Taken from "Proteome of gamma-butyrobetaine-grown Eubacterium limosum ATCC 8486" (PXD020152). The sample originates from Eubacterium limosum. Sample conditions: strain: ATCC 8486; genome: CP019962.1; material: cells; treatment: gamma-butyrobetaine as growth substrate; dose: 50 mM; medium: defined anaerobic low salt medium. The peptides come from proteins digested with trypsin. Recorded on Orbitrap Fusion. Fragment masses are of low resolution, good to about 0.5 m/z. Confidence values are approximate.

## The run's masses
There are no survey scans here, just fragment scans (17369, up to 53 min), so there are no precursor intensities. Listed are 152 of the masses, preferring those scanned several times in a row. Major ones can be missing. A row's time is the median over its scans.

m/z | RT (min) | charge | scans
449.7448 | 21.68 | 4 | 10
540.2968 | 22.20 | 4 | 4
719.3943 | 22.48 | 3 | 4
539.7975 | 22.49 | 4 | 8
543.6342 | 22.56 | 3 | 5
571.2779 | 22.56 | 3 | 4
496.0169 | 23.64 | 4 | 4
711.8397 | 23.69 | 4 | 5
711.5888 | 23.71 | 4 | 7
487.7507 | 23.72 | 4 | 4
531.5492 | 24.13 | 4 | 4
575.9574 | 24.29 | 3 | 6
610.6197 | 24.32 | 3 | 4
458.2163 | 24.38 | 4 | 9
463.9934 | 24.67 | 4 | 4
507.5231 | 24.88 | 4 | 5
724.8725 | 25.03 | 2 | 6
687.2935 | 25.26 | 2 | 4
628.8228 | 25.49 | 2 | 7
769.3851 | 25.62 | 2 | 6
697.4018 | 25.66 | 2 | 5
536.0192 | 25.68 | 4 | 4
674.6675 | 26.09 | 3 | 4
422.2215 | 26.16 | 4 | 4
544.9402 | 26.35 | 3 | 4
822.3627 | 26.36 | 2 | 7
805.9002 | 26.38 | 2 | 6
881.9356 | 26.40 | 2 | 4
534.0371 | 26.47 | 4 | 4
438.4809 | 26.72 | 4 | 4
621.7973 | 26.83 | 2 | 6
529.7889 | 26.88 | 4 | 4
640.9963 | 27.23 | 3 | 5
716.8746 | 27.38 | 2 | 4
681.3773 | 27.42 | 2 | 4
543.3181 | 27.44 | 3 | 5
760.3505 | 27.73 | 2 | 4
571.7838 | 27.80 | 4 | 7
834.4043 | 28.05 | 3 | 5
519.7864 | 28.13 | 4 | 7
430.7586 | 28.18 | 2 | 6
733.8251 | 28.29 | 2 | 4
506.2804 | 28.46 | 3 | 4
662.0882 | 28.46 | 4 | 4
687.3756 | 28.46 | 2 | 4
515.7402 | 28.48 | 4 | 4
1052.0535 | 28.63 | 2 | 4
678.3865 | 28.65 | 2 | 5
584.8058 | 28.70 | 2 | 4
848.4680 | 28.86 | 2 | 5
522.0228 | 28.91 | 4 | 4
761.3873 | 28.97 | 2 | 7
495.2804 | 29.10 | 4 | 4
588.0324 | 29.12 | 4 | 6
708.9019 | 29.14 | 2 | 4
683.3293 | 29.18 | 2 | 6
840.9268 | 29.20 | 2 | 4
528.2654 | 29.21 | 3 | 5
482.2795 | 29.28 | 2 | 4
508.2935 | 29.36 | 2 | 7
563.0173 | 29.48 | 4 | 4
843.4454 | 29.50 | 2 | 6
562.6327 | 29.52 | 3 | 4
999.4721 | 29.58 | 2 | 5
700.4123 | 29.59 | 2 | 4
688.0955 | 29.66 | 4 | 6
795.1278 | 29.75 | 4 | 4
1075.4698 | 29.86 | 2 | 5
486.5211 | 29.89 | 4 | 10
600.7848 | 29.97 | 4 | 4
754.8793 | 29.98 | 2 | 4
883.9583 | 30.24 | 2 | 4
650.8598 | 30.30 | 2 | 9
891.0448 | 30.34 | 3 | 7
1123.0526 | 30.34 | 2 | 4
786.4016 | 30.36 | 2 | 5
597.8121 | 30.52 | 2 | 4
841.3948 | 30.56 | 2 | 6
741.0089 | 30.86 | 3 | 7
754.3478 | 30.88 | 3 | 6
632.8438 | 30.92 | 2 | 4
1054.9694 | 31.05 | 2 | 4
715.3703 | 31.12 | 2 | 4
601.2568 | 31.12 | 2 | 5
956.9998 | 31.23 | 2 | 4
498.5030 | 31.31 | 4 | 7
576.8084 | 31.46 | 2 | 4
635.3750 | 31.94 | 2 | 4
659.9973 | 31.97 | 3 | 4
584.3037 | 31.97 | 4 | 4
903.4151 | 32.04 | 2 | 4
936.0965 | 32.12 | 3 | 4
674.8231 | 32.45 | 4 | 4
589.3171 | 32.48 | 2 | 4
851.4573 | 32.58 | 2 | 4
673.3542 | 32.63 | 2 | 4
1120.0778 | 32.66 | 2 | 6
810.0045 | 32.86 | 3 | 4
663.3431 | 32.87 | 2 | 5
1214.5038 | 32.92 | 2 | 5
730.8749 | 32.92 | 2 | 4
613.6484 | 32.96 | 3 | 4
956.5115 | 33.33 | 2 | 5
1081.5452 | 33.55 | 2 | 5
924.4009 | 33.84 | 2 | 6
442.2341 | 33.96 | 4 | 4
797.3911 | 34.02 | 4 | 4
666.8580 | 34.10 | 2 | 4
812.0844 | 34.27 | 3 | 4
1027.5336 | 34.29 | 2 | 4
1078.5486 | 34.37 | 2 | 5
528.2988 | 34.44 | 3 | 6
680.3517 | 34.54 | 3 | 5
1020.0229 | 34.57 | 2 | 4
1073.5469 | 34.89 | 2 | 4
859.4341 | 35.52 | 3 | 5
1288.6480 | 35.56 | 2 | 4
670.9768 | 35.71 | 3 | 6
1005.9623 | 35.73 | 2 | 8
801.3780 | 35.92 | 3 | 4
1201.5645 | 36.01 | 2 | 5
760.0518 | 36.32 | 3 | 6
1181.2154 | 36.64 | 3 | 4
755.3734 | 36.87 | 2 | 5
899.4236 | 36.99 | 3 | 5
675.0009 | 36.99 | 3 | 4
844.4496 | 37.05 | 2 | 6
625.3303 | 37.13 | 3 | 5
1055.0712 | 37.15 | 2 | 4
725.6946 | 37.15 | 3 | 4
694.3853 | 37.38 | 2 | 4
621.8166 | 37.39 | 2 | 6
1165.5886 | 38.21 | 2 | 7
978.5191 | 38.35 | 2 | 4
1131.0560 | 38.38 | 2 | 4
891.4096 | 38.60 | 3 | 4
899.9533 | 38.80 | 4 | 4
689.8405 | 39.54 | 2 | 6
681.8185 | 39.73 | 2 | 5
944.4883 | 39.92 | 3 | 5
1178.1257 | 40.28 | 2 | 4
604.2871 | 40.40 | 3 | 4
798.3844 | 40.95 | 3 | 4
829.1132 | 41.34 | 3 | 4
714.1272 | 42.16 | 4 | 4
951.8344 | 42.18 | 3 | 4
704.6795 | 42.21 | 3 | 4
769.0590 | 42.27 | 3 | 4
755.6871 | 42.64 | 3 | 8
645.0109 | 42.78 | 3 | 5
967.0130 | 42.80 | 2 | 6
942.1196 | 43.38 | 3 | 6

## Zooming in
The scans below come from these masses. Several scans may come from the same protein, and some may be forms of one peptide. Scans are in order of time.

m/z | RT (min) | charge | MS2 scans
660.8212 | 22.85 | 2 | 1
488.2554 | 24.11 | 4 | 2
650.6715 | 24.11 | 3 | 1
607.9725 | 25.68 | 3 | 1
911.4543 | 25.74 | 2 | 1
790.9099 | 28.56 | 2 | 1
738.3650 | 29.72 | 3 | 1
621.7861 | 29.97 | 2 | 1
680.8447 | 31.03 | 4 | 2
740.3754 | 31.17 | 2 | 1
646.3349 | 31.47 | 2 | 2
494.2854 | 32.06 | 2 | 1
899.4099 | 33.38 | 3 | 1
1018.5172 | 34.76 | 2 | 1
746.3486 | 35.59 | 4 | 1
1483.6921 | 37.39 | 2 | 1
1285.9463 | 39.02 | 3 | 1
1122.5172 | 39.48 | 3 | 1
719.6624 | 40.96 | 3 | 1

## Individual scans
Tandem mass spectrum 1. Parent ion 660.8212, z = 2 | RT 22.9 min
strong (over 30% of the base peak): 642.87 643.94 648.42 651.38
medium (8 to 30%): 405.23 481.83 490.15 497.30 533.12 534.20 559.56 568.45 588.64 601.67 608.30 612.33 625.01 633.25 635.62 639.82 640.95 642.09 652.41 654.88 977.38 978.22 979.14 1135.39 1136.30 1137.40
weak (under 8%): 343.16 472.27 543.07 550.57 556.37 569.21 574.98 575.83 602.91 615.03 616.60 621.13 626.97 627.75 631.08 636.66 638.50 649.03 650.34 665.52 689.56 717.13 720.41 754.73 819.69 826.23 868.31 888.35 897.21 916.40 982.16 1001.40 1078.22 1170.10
Fragment annotation: y3+ +EEK = 405.23 | y4+ +E = 534.20 | y8+ = 977.38 | y10+ +GT = 1135.39 | y10++ = 568.45 | y11++ +I = 625.01 | b4+ = 343.16 | parent-H2O++ = 651.38 | y8+ isotope = 978.22 | y10+ isotope = 1136.30
Best hit: AIGTSENIEEEK isolated at M+1
Probability: 98%
Alternatives: n/a

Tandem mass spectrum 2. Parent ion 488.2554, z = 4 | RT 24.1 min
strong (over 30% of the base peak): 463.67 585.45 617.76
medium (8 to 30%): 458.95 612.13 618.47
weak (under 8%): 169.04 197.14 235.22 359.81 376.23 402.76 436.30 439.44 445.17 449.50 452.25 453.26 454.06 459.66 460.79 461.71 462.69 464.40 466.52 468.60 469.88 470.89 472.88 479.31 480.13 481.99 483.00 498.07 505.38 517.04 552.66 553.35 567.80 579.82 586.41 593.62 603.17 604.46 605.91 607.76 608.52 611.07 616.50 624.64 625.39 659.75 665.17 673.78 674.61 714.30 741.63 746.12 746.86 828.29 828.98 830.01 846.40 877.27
Fragment annotation: y3+ +TKK = 376.23 | y4+ +E = 505.38 | y6++ +NV = 359.81 | y10++ = 567.80 | y15+++ = 585.45 | y16+++ +P = 617.76 | b2+ +VP = 197.14 | b8++ = 452.25 | y16-H2O+++ or y16-NH3+++ = 612.13
Best hit: VPVYYGHSESINVETKK
Probability: 99%
Alternatives: n/a

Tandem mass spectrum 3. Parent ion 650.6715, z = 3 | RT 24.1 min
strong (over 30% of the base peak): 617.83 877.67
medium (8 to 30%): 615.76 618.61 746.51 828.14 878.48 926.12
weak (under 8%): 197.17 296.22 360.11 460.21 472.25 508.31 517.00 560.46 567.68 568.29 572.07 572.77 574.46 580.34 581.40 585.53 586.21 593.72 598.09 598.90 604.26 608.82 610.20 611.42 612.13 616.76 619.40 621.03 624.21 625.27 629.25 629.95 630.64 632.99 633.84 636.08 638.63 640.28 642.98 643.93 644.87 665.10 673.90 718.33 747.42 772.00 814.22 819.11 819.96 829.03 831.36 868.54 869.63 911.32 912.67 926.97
Fragment annotation: y6+ = 718.33 | y13++ = 746.51 | y14++ +Y = 828.14 | y15++ +V = 877.67 | y16++ +P = 926.12 | y16+++ = 617.83 | b12++ = 673.90 | parent-H2O+++ = 644.87
Best hit: VPVYYGHSESINVETKK
Probability: 99%
Alternatives: n/a

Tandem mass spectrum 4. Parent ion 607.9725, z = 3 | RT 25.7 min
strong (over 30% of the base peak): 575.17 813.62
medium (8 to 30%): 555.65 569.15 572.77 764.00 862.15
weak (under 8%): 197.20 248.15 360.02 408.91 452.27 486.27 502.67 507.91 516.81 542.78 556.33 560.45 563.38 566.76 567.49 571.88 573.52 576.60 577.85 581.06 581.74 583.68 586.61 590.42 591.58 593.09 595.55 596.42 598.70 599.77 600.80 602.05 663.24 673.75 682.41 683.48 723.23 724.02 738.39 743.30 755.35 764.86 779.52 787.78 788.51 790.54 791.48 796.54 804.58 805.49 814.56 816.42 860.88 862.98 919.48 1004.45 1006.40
Compared with scan 2, this peptide measures about 128.10 Da lighter. The peaks in common include scan 2's b8++. Shifted by that mass, divided by the ion's charge: scan 2's y3+ to 248.15 (y2+ here), y16+++ to 575.17 (y15+++ here).
Fragment annotation: y2+ +TK = 248.15 | y5+ +NVE = 590.42 | y7+ +SI = 790.54 | y9+ +SE = 1006.40 | y10++ +H = 572.77 | y12++ +YG = 682.41 | y13++ +Y = 764.00 | y14++ +V = 813.62 | y15++ +P = 862.15 | y15+++ = 575.17 | b8++ = 452.27 | b9++ +E = 516.81 | y15-H2O+++ = 569.15 | y7+ isotope = 791.48
Best hit: VPVYYGHSESINVETK
Probability: 99%
Alternatives: n/a

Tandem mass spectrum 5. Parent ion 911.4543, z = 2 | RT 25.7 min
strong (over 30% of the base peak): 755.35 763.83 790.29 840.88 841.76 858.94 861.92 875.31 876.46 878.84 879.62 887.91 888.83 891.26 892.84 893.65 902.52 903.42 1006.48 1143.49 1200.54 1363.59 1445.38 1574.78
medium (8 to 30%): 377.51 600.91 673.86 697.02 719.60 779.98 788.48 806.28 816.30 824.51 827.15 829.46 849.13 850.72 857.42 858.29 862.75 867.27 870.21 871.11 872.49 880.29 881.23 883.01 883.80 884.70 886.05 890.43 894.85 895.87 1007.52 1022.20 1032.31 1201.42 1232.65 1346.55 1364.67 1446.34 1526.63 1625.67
Same neutral mass as scan 4, at another charge and at about the same time. The peaks in common include that scan's y7+, y9+, y13++ and y15++.
Fragment annotation: y7+ = 790.29 | y9+ +SE = 1006.48 | y10+ +H = 1143.49 | y11+ +G = 1200.54 | y11++ = 600.91 | y12+ +Y = 1363.59 | y13+ +Y = 1526.63 | y13++ = 763.83 | y14+ +V = 1625.67 | y15++ +P = 861.92 | b7+ = 816.30 | b9+ +SE = 1032.31 | b11+ +SI = 1232.65 | b12+ +N = 1346.55 | b14+ +VE = 1574.78 | parent-H2O++ = 902.52 | y9+ isotope = 1007.52 | y11+ isotope = 1201.42 | y12+ isotope = 1364.67
Best hit: VPVYYGHSESINVETK
Probability: 99%
Alternatives: n/a

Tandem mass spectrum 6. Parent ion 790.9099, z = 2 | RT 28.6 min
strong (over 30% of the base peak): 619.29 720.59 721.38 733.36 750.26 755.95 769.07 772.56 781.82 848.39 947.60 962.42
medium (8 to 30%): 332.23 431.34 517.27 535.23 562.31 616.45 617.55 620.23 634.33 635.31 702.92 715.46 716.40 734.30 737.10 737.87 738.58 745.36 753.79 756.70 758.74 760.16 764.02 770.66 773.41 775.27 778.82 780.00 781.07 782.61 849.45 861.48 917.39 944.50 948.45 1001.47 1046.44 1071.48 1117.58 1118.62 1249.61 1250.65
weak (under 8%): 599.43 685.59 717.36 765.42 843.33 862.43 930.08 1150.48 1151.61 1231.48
Fragment annotation: y3+ +GQK = 332.23 | y4+ +V = 431.34 | y5+ +M = 562.31 | y6+ +G = 619.29 | y9+ +GAT = 848.39 | y10+ +V = 947.60 | y11+ +V = 1046.44 | y12+ +A = 1117.58 | b5+ = 535.23 | b6+ +V = 634.33 | b7+ +V = 733.36 | b9+ +GA = 861.48 | b10+ +T = 962.42 | b12+ +GM = 1150.48 | b13+ +V = 1249.61 | b5-H2O+ = 517.27 | b7-NH3+ = 716.40 | b9-H2O+ = 843.33 | b10-H2O+ = 944.50 | b11-H2O+ = 1001.47 | b13-H2O+ = 1231.48 | parent-H2O++ = 781.82 | y6+ isotope = 620.23 | b6+ isotope = 635.31 | b7-NH3+ isotope = 717.36 | b7+ isotope = 734.30 | y9+ isotope = 849.45 | b9+ isotope = 862.43 | y10+ isotope = 948.45 | y12+ isotope = 1118.62 | b12+ isotope = 1151.61 | b13+ isotope = 1250.65
Best hit: SYNVAVVGATGMVGQK
Probability: 99%
Alternatives: n/a

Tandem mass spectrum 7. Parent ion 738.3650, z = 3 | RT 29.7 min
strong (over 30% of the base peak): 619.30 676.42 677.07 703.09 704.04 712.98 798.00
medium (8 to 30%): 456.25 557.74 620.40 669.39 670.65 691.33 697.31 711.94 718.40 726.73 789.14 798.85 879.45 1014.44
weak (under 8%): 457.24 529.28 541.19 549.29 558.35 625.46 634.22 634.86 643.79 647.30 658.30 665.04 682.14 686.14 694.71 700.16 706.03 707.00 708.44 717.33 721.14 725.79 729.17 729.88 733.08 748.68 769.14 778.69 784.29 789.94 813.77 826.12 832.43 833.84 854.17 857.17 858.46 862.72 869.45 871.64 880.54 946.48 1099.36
Fragment annotation: y4+ = 456.25 | y5+ +Y = 619.30 | y6+ +V = 718.40 | y7+ +N = 832.43 | y8+ +N = 946.48 | y10++ +PA = 557.74 | y18++ = 1014.44 | y18+++ = 676.42 | b8+ = 869.45 | b10+ +DD = 1099.36 | b12++ +PA = 634.22 | b13++ +N = 691.33 | b15++ +NV = 798.00 | b16++ +Y = 879.45 | y4+ isotope = 457.24 | y5+ isotope = 620.40
Best hit: DAPGC(cam)VLRDDPANNVYPLAR
Probability: 99%
Alternatives: n/a

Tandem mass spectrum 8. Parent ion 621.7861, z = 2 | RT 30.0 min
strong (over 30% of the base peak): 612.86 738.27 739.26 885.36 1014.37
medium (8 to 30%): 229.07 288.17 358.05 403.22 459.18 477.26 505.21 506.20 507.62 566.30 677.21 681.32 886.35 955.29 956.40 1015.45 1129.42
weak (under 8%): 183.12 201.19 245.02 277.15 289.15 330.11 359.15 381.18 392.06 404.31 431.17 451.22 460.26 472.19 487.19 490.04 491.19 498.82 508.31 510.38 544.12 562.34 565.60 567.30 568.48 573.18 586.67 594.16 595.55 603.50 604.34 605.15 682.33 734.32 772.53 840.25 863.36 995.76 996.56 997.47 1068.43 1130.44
Fragment annotation: y2+ +LR = 288.17 | y3+ +D = 403.22 | y4+ +Y = 566.30 | y5+ +D = 681.32 | y6+ +G = 738.27 | y7+ +F = 885.36 | y8+ +E = 1014.37 | y8++ = 507.62 | y9+ +D = 1129.42 | b2+ +LD = 229.07 | b3+ +E = 358.05 | b4+ +F = 505.21 | b5+ +G = 562.34 | b6+ +D = 677.21 | b7+ +Y = 840.25 | b8+ +D = 955.29 | b9+ +L = 1068.43 | b4-H2O+ = 487.19 | b5-H2O+ = 544.12 | a2+ = 201.19 | a3+ = 330.11 | a4+ = 477.26 | parent-H2O++ = 612.86 | b3+ isotope = 359.15 | y3+ isotope = 404.31 | b4+ isotope = 506.20 | y4+ isotope = 567.30 | y5+ isotope = 682.33 | y6+ isotope = 739.26 | y7+ isotope = 886.35 | b8+ isotope = 956.40 | y8+ isotope = 1015.45 | y9+ isotope = 1130.44
Best hit: LDEFGDYDLR
Probability: 99%
Alternatives: n/a

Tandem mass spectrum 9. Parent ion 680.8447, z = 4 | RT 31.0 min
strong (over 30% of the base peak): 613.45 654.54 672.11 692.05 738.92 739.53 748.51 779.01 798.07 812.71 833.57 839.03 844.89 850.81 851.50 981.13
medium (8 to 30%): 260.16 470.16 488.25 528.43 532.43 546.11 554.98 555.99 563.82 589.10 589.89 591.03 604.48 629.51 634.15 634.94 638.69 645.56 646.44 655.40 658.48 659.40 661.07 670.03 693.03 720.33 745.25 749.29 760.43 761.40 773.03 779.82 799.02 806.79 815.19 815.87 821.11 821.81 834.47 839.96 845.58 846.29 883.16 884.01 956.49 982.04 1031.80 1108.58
Fragment annotation: y2+ +LK = 260.16 | y10++ = 591.03 | y12++ +DS = 692.05 | y13++ +L = 748.51 | y14++ +V = 798.07 | y14+++ = 532.43 | y15++ +A = 833.57 | y16++ +V = 883.16 | y18++ +PV = 981.13 | y18+++ = 654.54 | y19++ +T = 1031.80 | y21+++ +GN = 745.25 | y22+++ +T = 779.01 | y23+++ +T = 812.71 | y24+++ +D = 850.81 | b5+ = 488.25 | b7+ +GN = 659.40 | b8+ +T = 760.43 | b10+ +PV = 956.49 | b13++ +VAV = 613.45 | b14++ +L = 670.03 | b5-H2O+ = 470.16 | b13-H2O++ = 604.48 | b14-H2O++ = 661.07
Best hit: AVDTTGNTPVVAVLDSGVDYHHPDLK
Probability: 99%
Alternatives: n/a

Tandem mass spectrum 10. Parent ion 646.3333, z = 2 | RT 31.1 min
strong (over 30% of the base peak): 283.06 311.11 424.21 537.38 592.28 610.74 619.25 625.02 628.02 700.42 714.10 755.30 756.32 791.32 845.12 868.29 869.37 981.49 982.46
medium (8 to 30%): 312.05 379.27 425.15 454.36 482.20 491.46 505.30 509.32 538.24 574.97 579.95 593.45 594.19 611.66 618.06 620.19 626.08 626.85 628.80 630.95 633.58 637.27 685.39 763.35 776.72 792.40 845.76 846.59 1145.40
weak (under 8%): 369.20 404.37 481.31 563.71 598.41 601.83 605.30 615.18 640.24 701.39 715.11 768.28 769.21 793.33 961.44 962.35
Fragment annotation: y3+ +QEK = 404.37 | y4+ +T = 505.30 | y5+ +S = 592.28 | y6+ +Y = 755.30 | y7+ +L = 868.29 | y8+ +L = 981.49 | y8++ = 491.46 | b2+ +FY = 311.11 | b3+ +L = 424.21 | b4+ +L = 537.38 | b5+ +Y = 700.42 | b9+ = 1145.40 | y6-H2O++ = 369.20 | a2+ = 283.06 | a4+ = 509.32 | parent-H2O++ = 637.27 | b3+ isotope = 425.15 | b4+ isotope = 538.24 | y5+ isotope = 593.45 | b5+ isotope = 701.39 | y6+ isotope = 756.32 | y8+ isotope = 982.46
Best hit: FYLLYSTQEK
Probability: 99%
Alternatives: n/a

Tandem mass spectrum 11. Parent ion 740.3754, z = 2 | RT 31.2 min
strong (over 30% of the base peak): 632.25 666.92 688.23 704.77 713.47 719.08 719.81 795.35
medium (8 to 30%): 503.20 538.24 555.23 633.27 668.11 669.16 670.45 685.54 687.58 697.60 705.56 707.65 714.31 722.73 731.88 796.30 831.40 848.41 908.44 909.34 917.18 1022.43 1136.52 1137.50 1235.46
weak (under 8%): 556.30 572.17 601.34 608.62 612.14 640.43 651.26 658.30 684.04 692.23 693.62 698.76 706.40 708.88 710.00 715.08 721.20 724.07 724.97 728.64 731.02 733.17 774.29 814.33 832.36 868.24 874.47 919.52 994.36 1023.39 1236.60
Fragment annotation: y6+ = 632.25 | y7+ +Y = 795.35 | y8+ +L = 908.44 | y9+ +N = 1022.43 | y10+ +N = 1136.52 | y11+ +V = 1235.46 | y12++ +P = 666.92 | b5+ = 572.17 | b7+ +LY = 848.41 | b5-NH3+ = 555.23 | b7-NH3+ = 831.40 | b5-NH3+ isotope = 556.30 | y6+ isotope = 633.27 | y7+ isotope = 796.30 | b7-NH3+ isotope = 832.36 | y8+ isotope = 909.34 | y9+ isotope = 1023.39 | y10+ isotope = 1137.50 | y11+ isotope = 1236.60
Best hit: FPVNNLYPMASAR
Probability: 99%
Alternatives: n/a

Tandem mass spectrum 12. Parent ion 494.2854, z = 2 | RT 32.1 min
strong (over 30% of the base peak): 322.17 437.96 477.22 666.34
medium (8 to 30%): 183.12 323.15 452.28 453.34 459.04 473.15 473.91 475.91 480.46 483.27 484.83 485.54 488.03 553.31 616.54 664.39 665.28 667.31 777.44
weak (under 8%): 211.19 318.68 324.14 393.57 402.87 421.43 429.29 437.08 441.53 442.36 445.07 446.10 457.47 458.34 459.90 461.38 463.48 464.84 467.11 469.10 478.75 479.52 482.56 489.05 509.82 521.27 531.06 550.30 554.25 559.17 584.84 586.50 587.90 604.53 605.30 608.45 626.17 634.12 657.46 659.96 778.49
Fragment annotation: y2+ +FR = 322.17 | y3+ +D = 437.08 | y4+ +I = 550.30 | y5+ +N = 664.39 | y6+ +I = 777.44 | y7++ +P = 437.96 | b2+ +LP = 211.19 | b6+ = 666.34 | a2+ = 183.12 | parent-H2O++ = 485.54 | b6+ isotope = 667.31 | y6+ isotope = 778.49
Best hit: LPINIDFR
Probability: 98%
Alternatives: n/a

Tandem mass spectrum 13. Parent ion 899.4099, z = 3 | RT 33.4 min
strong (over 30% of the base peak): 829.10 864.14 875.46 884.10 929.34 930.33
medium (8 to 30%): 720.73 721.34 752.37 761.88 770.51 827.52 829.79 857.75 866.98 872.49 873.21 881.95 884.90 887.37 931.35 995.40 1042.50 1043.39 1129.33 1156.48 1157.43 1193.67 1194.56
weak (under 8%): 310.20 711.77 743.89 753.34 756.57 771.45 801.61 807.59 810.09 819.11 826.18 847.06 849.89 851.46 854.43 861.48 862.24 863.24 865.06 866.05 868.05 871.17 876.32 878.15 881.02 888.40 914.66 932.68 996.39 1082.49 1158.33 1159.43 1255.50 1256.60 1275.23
Fragment annotation: y2+ +YK = 310.20 | y7+ = 929.34 | y8+ +L = 1042.50 | y9+ +N = 1156.48 | y10+ +V = 1255.50 | y13++ +TQE = 807.59 | b8+ = 995.40 | b9+ +S = 1082.49 | b12++ +TQE = 720.73 | b13++ +V = 770.51 | b14++ +N = 827.52 | b15++ +L = 884.10 | b16++ +P = 932.68 | b19++ +DFM = 1129.33 | b20++ +E = 1193.67 | b21++ +Y = 1275.23 | y7+ isotope = 930.33 | b8+ isotope = 996.39 | y9+ isotope = 1157.43
Best hit: LSDHNWNQSTQEVNLPDFMEYK isolated at M+1
Probability: 99%
Alternatives: n/a

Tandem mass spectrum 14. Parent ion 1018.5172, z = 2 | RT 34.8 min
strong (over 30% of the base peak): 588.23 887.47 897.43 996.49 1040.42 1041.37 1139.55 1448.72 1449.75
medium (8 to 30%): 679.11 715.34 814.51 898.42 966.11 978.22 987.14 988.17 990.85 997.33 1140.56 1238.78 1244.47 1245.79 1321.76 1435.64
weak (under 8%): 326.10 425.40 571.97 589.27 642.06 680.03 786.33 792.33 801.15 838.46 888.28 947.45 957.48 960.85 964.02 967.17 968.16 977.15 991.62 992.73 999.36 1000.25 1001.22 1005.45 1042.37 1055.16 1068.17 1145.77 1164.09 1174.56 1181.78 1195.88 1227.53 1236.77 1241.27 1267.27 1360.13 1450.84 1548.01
Fragment annotation: y6+ = 715.34 | y7+ +V = 814.51 | y9+ +PE = 1040.42 | y10+ +V = 1139.55 | y11+ +V = 1238.78 | y13+ +PL = 1448.72 | y14+ +V = 1548.01 | y16++ +PE = 887.47 | b5+ = 588.23 | b8+ +PLV = 897.43 | b9+ +V = 996.49 | b12+ +PEV = 1321.76 | b13+ +N = 1435.64 | b5+ isotope = 589.27 | b8+ isotope = 898.42 | b9+ isotope = 997.33 | y9+ isotope = 1041.37 | y10+ isotope = 1140.56 | y13+ isotope = 1449.75
Best hit: M(ox)DPEVPLVVPEVNPEDLK
Probability: 99%
Alternatives: n/a

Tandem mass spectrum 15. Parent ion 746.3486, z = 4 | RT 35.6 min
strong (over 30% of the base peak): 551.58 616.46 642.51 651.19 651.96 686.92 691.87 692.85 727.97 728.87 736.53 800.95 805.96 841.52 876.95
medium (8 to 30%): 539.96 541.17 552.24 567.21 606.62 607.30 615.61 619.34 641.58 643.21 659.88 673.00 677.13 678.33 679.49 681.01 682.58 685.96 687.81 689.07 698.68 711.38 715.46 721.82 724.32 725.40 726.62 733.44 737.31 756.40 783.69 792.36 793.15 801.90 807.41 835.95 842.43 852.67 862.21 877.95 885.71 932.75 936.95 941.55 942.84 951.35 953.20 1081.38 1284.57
Fragment annotation: y5+ = 619.34 | y6+ +N = 733.44 | y7+ +E = 862.21 | y10++ +PAA = 551.58 | y13++ +AAE = 686.92 | y14++ +V = 736.53 | y15++ +E = 800.95 | b10+ = 1081.38 | b14++ = 756.40 | b15++ +V = 805.96 | b16++ +A = 841.52 | b17++ +A = 876.95 | b18++ +E = 941.55 | y12-NH3+ = 1284.57
Best hit: SASAYETEELMAVEVAAEPAAENSPM(ox)LR
Probability: 90%
Alternatives: n/a

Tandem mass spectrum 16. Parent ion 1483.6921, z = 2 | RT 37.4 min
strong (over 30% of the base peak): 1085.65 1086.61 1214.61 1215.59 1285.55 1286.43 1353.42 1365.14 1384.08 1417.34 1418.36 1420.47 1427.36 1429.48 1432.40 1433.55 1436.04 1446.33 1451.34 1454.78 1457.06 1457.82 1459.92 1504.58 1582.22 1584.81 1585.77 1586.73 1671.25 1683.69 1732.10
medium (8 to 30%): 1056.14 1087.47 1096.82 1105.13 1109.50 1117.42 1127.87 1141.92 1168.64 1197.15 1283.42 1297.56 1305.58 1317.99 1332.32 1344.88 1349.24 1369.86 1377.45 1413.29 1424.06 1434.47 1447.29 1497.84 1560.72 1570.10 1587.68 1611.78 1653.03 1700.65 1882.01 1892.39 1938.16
Fragment annotation: y10+ = 1085.65 | y11+ +E = 1214.61 | y12+ +A = 1285.55 | y15+ +EVA = 1584.81 | y16+ +V = 1683.69 | b12+ = 1283.42 | b18+ = 1882.01 | y11+ isotope = 1215.59 | y12+ isotope = 1286.43
Best hit: SASAYETEELMAVEVAAEPAAENSPMLR
Probability: 60%
Alternatives: n/a

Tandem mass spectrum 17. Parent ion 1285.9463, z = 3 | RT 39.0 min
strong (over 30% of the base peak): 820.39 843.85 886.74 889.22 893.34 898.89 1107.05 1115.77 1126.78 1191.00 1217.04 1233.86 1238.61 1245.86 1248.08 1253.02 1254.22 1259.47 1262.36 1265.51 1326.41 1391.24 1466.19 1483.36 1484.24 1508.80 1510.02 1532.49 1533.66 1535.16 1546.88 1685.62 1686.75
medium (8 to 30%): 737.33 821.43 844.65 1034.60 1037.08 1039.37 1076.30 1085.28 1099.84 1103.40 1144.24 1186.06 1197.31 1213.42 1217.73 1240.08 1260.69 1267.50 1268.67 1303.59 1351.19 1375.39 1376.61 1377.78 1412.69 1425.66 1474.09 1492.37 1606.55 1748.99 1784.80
Fragment annotation: y8+ = 820.39 | y12+ = 1262.36 | y13+ +N = 1376.61 | y16+ +PVL = 1685.62 | y17+ +V = 1784.80 | y19++ +QC(cam) = 1037.08 | y22++ +DDE = 1217.04 | y27++ = 1425.66 | y29++ +VD = 1532.49 | b11+ = 1076.30 | b21++ = 1085.28 | y8+ isotope = 821.43 | y13+ isotope = 1377.78 | y16+ isotope = 1686.75
Best hit: NASVSQGFVDAGAAFDDEQC(cam)VPVLNDLTIDGDTATLK isolated at M+2
Probability: 50%
Alternatives: NASVSQGFVDAGAAFDDEQC(cam)VPVLN(deam)DLTIDGDTATLK isolated at M+1, probability 25%; NASVSQGFVDAGAAFDDEQ(deam)C(cam)VPVLNDLTIDGDTATLK isolated at M+1, probability 10%

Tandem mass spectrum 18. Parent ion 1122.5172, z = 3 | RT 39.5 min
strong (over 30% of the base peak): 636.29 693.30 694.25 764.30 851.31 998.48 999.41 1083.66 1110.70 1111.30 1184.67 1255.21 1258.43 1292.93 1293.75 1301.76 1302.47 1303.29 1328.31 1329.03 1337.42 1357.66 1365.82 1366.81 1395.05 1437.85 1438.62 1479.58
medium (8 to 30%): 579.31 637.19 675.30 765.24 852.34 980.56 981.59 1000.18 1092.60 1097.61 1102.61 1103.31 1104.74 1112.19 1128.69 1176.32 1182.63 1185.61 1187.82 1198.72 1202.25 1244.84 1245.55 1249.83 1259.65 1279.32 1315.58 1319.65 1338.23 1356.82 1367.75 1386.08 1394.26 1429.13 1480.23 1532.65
Fragment annotation: y5+ = 579.31 | y6+ +G = 636.29 | y7+ +G = 693.30 | y8+ +A = 764.30 | y9+ +S = 851.31 | y10+ +F = 998.48 | y12+ +AL = 1182.63 | b18++ = 1092.60 | b20++ +AL = 1184.67 | b21++ +F = 1258.43 | b22++ +S = 1301.76 | b24++ +AG = 1365.82 | b25++ +G = 1394.26 | b26++ +S = 1437.85 | y7-H2O+ = 675.30 | b24-H2O++ = 1356.82 | b11+ or b23++ = 1337.42 | y6+ isotope = 637.19 | y7+ isotope = 694.25 | y8+ isotope = 765.24 | y9+ isotope = 852.34 | y10+ isotope = 999.41
Best hit: EYVVEELC(cam)DEAFDKDIDIALFSAGGSTSER
Probability: 90%
Alternatives: n/a

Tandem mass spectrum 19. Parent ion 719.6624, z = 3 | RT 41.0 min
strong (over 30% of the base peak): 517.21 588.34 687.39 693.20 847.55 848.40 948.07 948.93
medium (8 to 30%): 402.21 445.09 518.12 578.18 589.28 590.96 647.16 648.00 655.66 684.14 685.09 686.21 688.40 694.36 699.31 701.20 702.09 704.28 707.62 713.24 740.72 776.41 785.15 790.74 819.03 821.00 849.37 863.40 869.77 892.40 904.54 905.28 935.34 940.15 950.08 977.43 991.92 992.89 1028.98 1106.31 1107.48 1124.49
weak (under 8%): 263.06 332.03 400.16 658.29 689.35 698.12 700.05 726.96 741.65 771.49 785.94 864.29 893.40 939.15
Fragment annotation: y3+ +NIR = 402.21 | y4+ +D = 517.21 | y5+ +A = 588.34 | y6+ +V = 687.39 | y7+ +C(cam) = 847.55 | y9++ +FW = 590.96 | y10++ +N = 648.00 | y11++ +I = 704.28 | y13++ +N(deam)G = 790.74 | y15++ +ID = 904.54 | y16++ +S = 948.07 | b2+ +DF = 263.06 | b5+ +SID = 578.18 | b6+ +N(deam) = 693.20 | b8+ +GI = 863.40 | b9+ +N = 977.43 | b10+ +F = 1124.49 | b11++ +W = 655.66 | b14++ +C(cam)VA = 821.00 | b16++ +DN = 935.34 | b17++ +I = 991.92 | y16-H2O++ = 939.15 | b3-H2O+ = 332.03 | b12-H2O++ = 726.96 | b13-H2O++ = 776.41 | y4+ isotope = 518.12 | y5+ isotope = 589.28 | y6+ isotope = 688.40 | b6+ isotope = 694.36
Best hit: DFSIDN(deam)GINFWC(cam)VADNIR
Probability: 98%
Alternatives: n/a

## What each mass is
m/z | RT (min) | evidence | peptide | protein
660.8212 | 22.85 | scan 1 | AIGTSENIEEEK isolated at M+1 | Stage 0 sporulation protein A homolog (A0AAC9QVS7)
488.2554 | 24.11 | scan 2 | VPVYYGHSESINVETKK | asd
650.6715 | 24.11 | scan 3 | VPVYYGHSESINVETKK | asd
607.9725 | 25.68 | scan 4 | VPVYYGHSESINVETK | asd
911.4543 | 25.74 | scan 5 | VPVYYGHSESINVETK | asd
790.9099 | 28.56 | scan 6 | SYNVAVVGATGMVGQK | asd
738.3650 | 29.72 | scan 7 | DAPGC(cam)VLRDDPANNVYPLAR | asd
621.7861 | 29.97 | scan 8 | LDEFGDYDLR | Peptidase S8/S53 domain-containing protein (A0AAC9QW08)
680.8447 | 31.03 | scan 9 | AVDTTGNTPVVAVLDSGVDYHHPDLK | Peptidase S8/S53 domain-containing protein (A0AAC9QW08)
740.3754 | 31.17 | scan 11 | FPVNNLYPMASAR | asd
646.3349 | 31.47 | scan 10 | FYLLYSTQEK | Peptidase S8/S53 domain-containing protein (A0AAC9QW08)
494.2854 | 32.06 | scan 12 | LPINIDFR | Stage 0 sporulation protein A homolog (A0AAC9QVS7)
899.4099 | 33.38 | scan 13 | LSDHNWNQSTQEVNLPDFMEYK isolated at M+1 | Peptidase S8/S53 domain-containing protein (A0AAC9QW08)
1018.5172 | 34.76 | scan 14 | M(ox)DPEVPLVVPEVNPEDLK | asd
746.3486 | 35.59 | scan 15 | SASAYETEELMAVEVAAEPAAENSPM(ox)LR | Peptidase S8/S53 domain-containing protein (A0AAC9QW08)
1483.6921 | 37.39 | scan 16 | SASAYETEELMAVEVAAEPAAENSPMLR (uncertain) | Peptidase S8/S53 domain-containing protein (A0AAC9QW08), if the peptide is right
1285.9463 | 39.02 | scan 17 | NASVSQGFVDAGAAFDDEQC(cam)VPVLNDLTIDGDTATLK isolated at M+2 (uncertain) | Peptidase S8/S53 domain-containing protein (A0AAC9QW08)
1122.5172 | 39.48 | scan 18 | EYVVEELC(cam)DEAFDKDIDIALFSAGGSTSER | asd
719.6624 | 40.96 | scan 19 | DFSIDN(deam)GINFWC(cam)VADNIR | asd

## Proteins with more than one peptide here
- Scans 1 and 12: 2 peptides of Stage 0 sporulation protein A homolog (B2M23_15990, A0AAC9QVS7). These scans cover residues 1049-1056 and 1212-1223 of its 1516 residues.
- Scans 2, 3, 4, 5, 6, 7, 11, 14, 18 and 19: 8 peptides of Aspartate-semialdehyde dehydrogenase (asd, A0AAC9QUM8). These scans cover residues 3-18, 28-40, 52-81, 102-119, 231-247, 260-279 and 295-312 of its 332 residues.
- Scans 8, 9, 10, 13, 15 and 17: 6 peptides of Peptidase S8/S53 domain-containing protein (B2M23_13750, A0AAC9QW08). These scans cover residues 65-92, 176-201, 550-571, 669-705, 779-788 and 857-866 of its 1176 residues. Scan 16 may belong here too.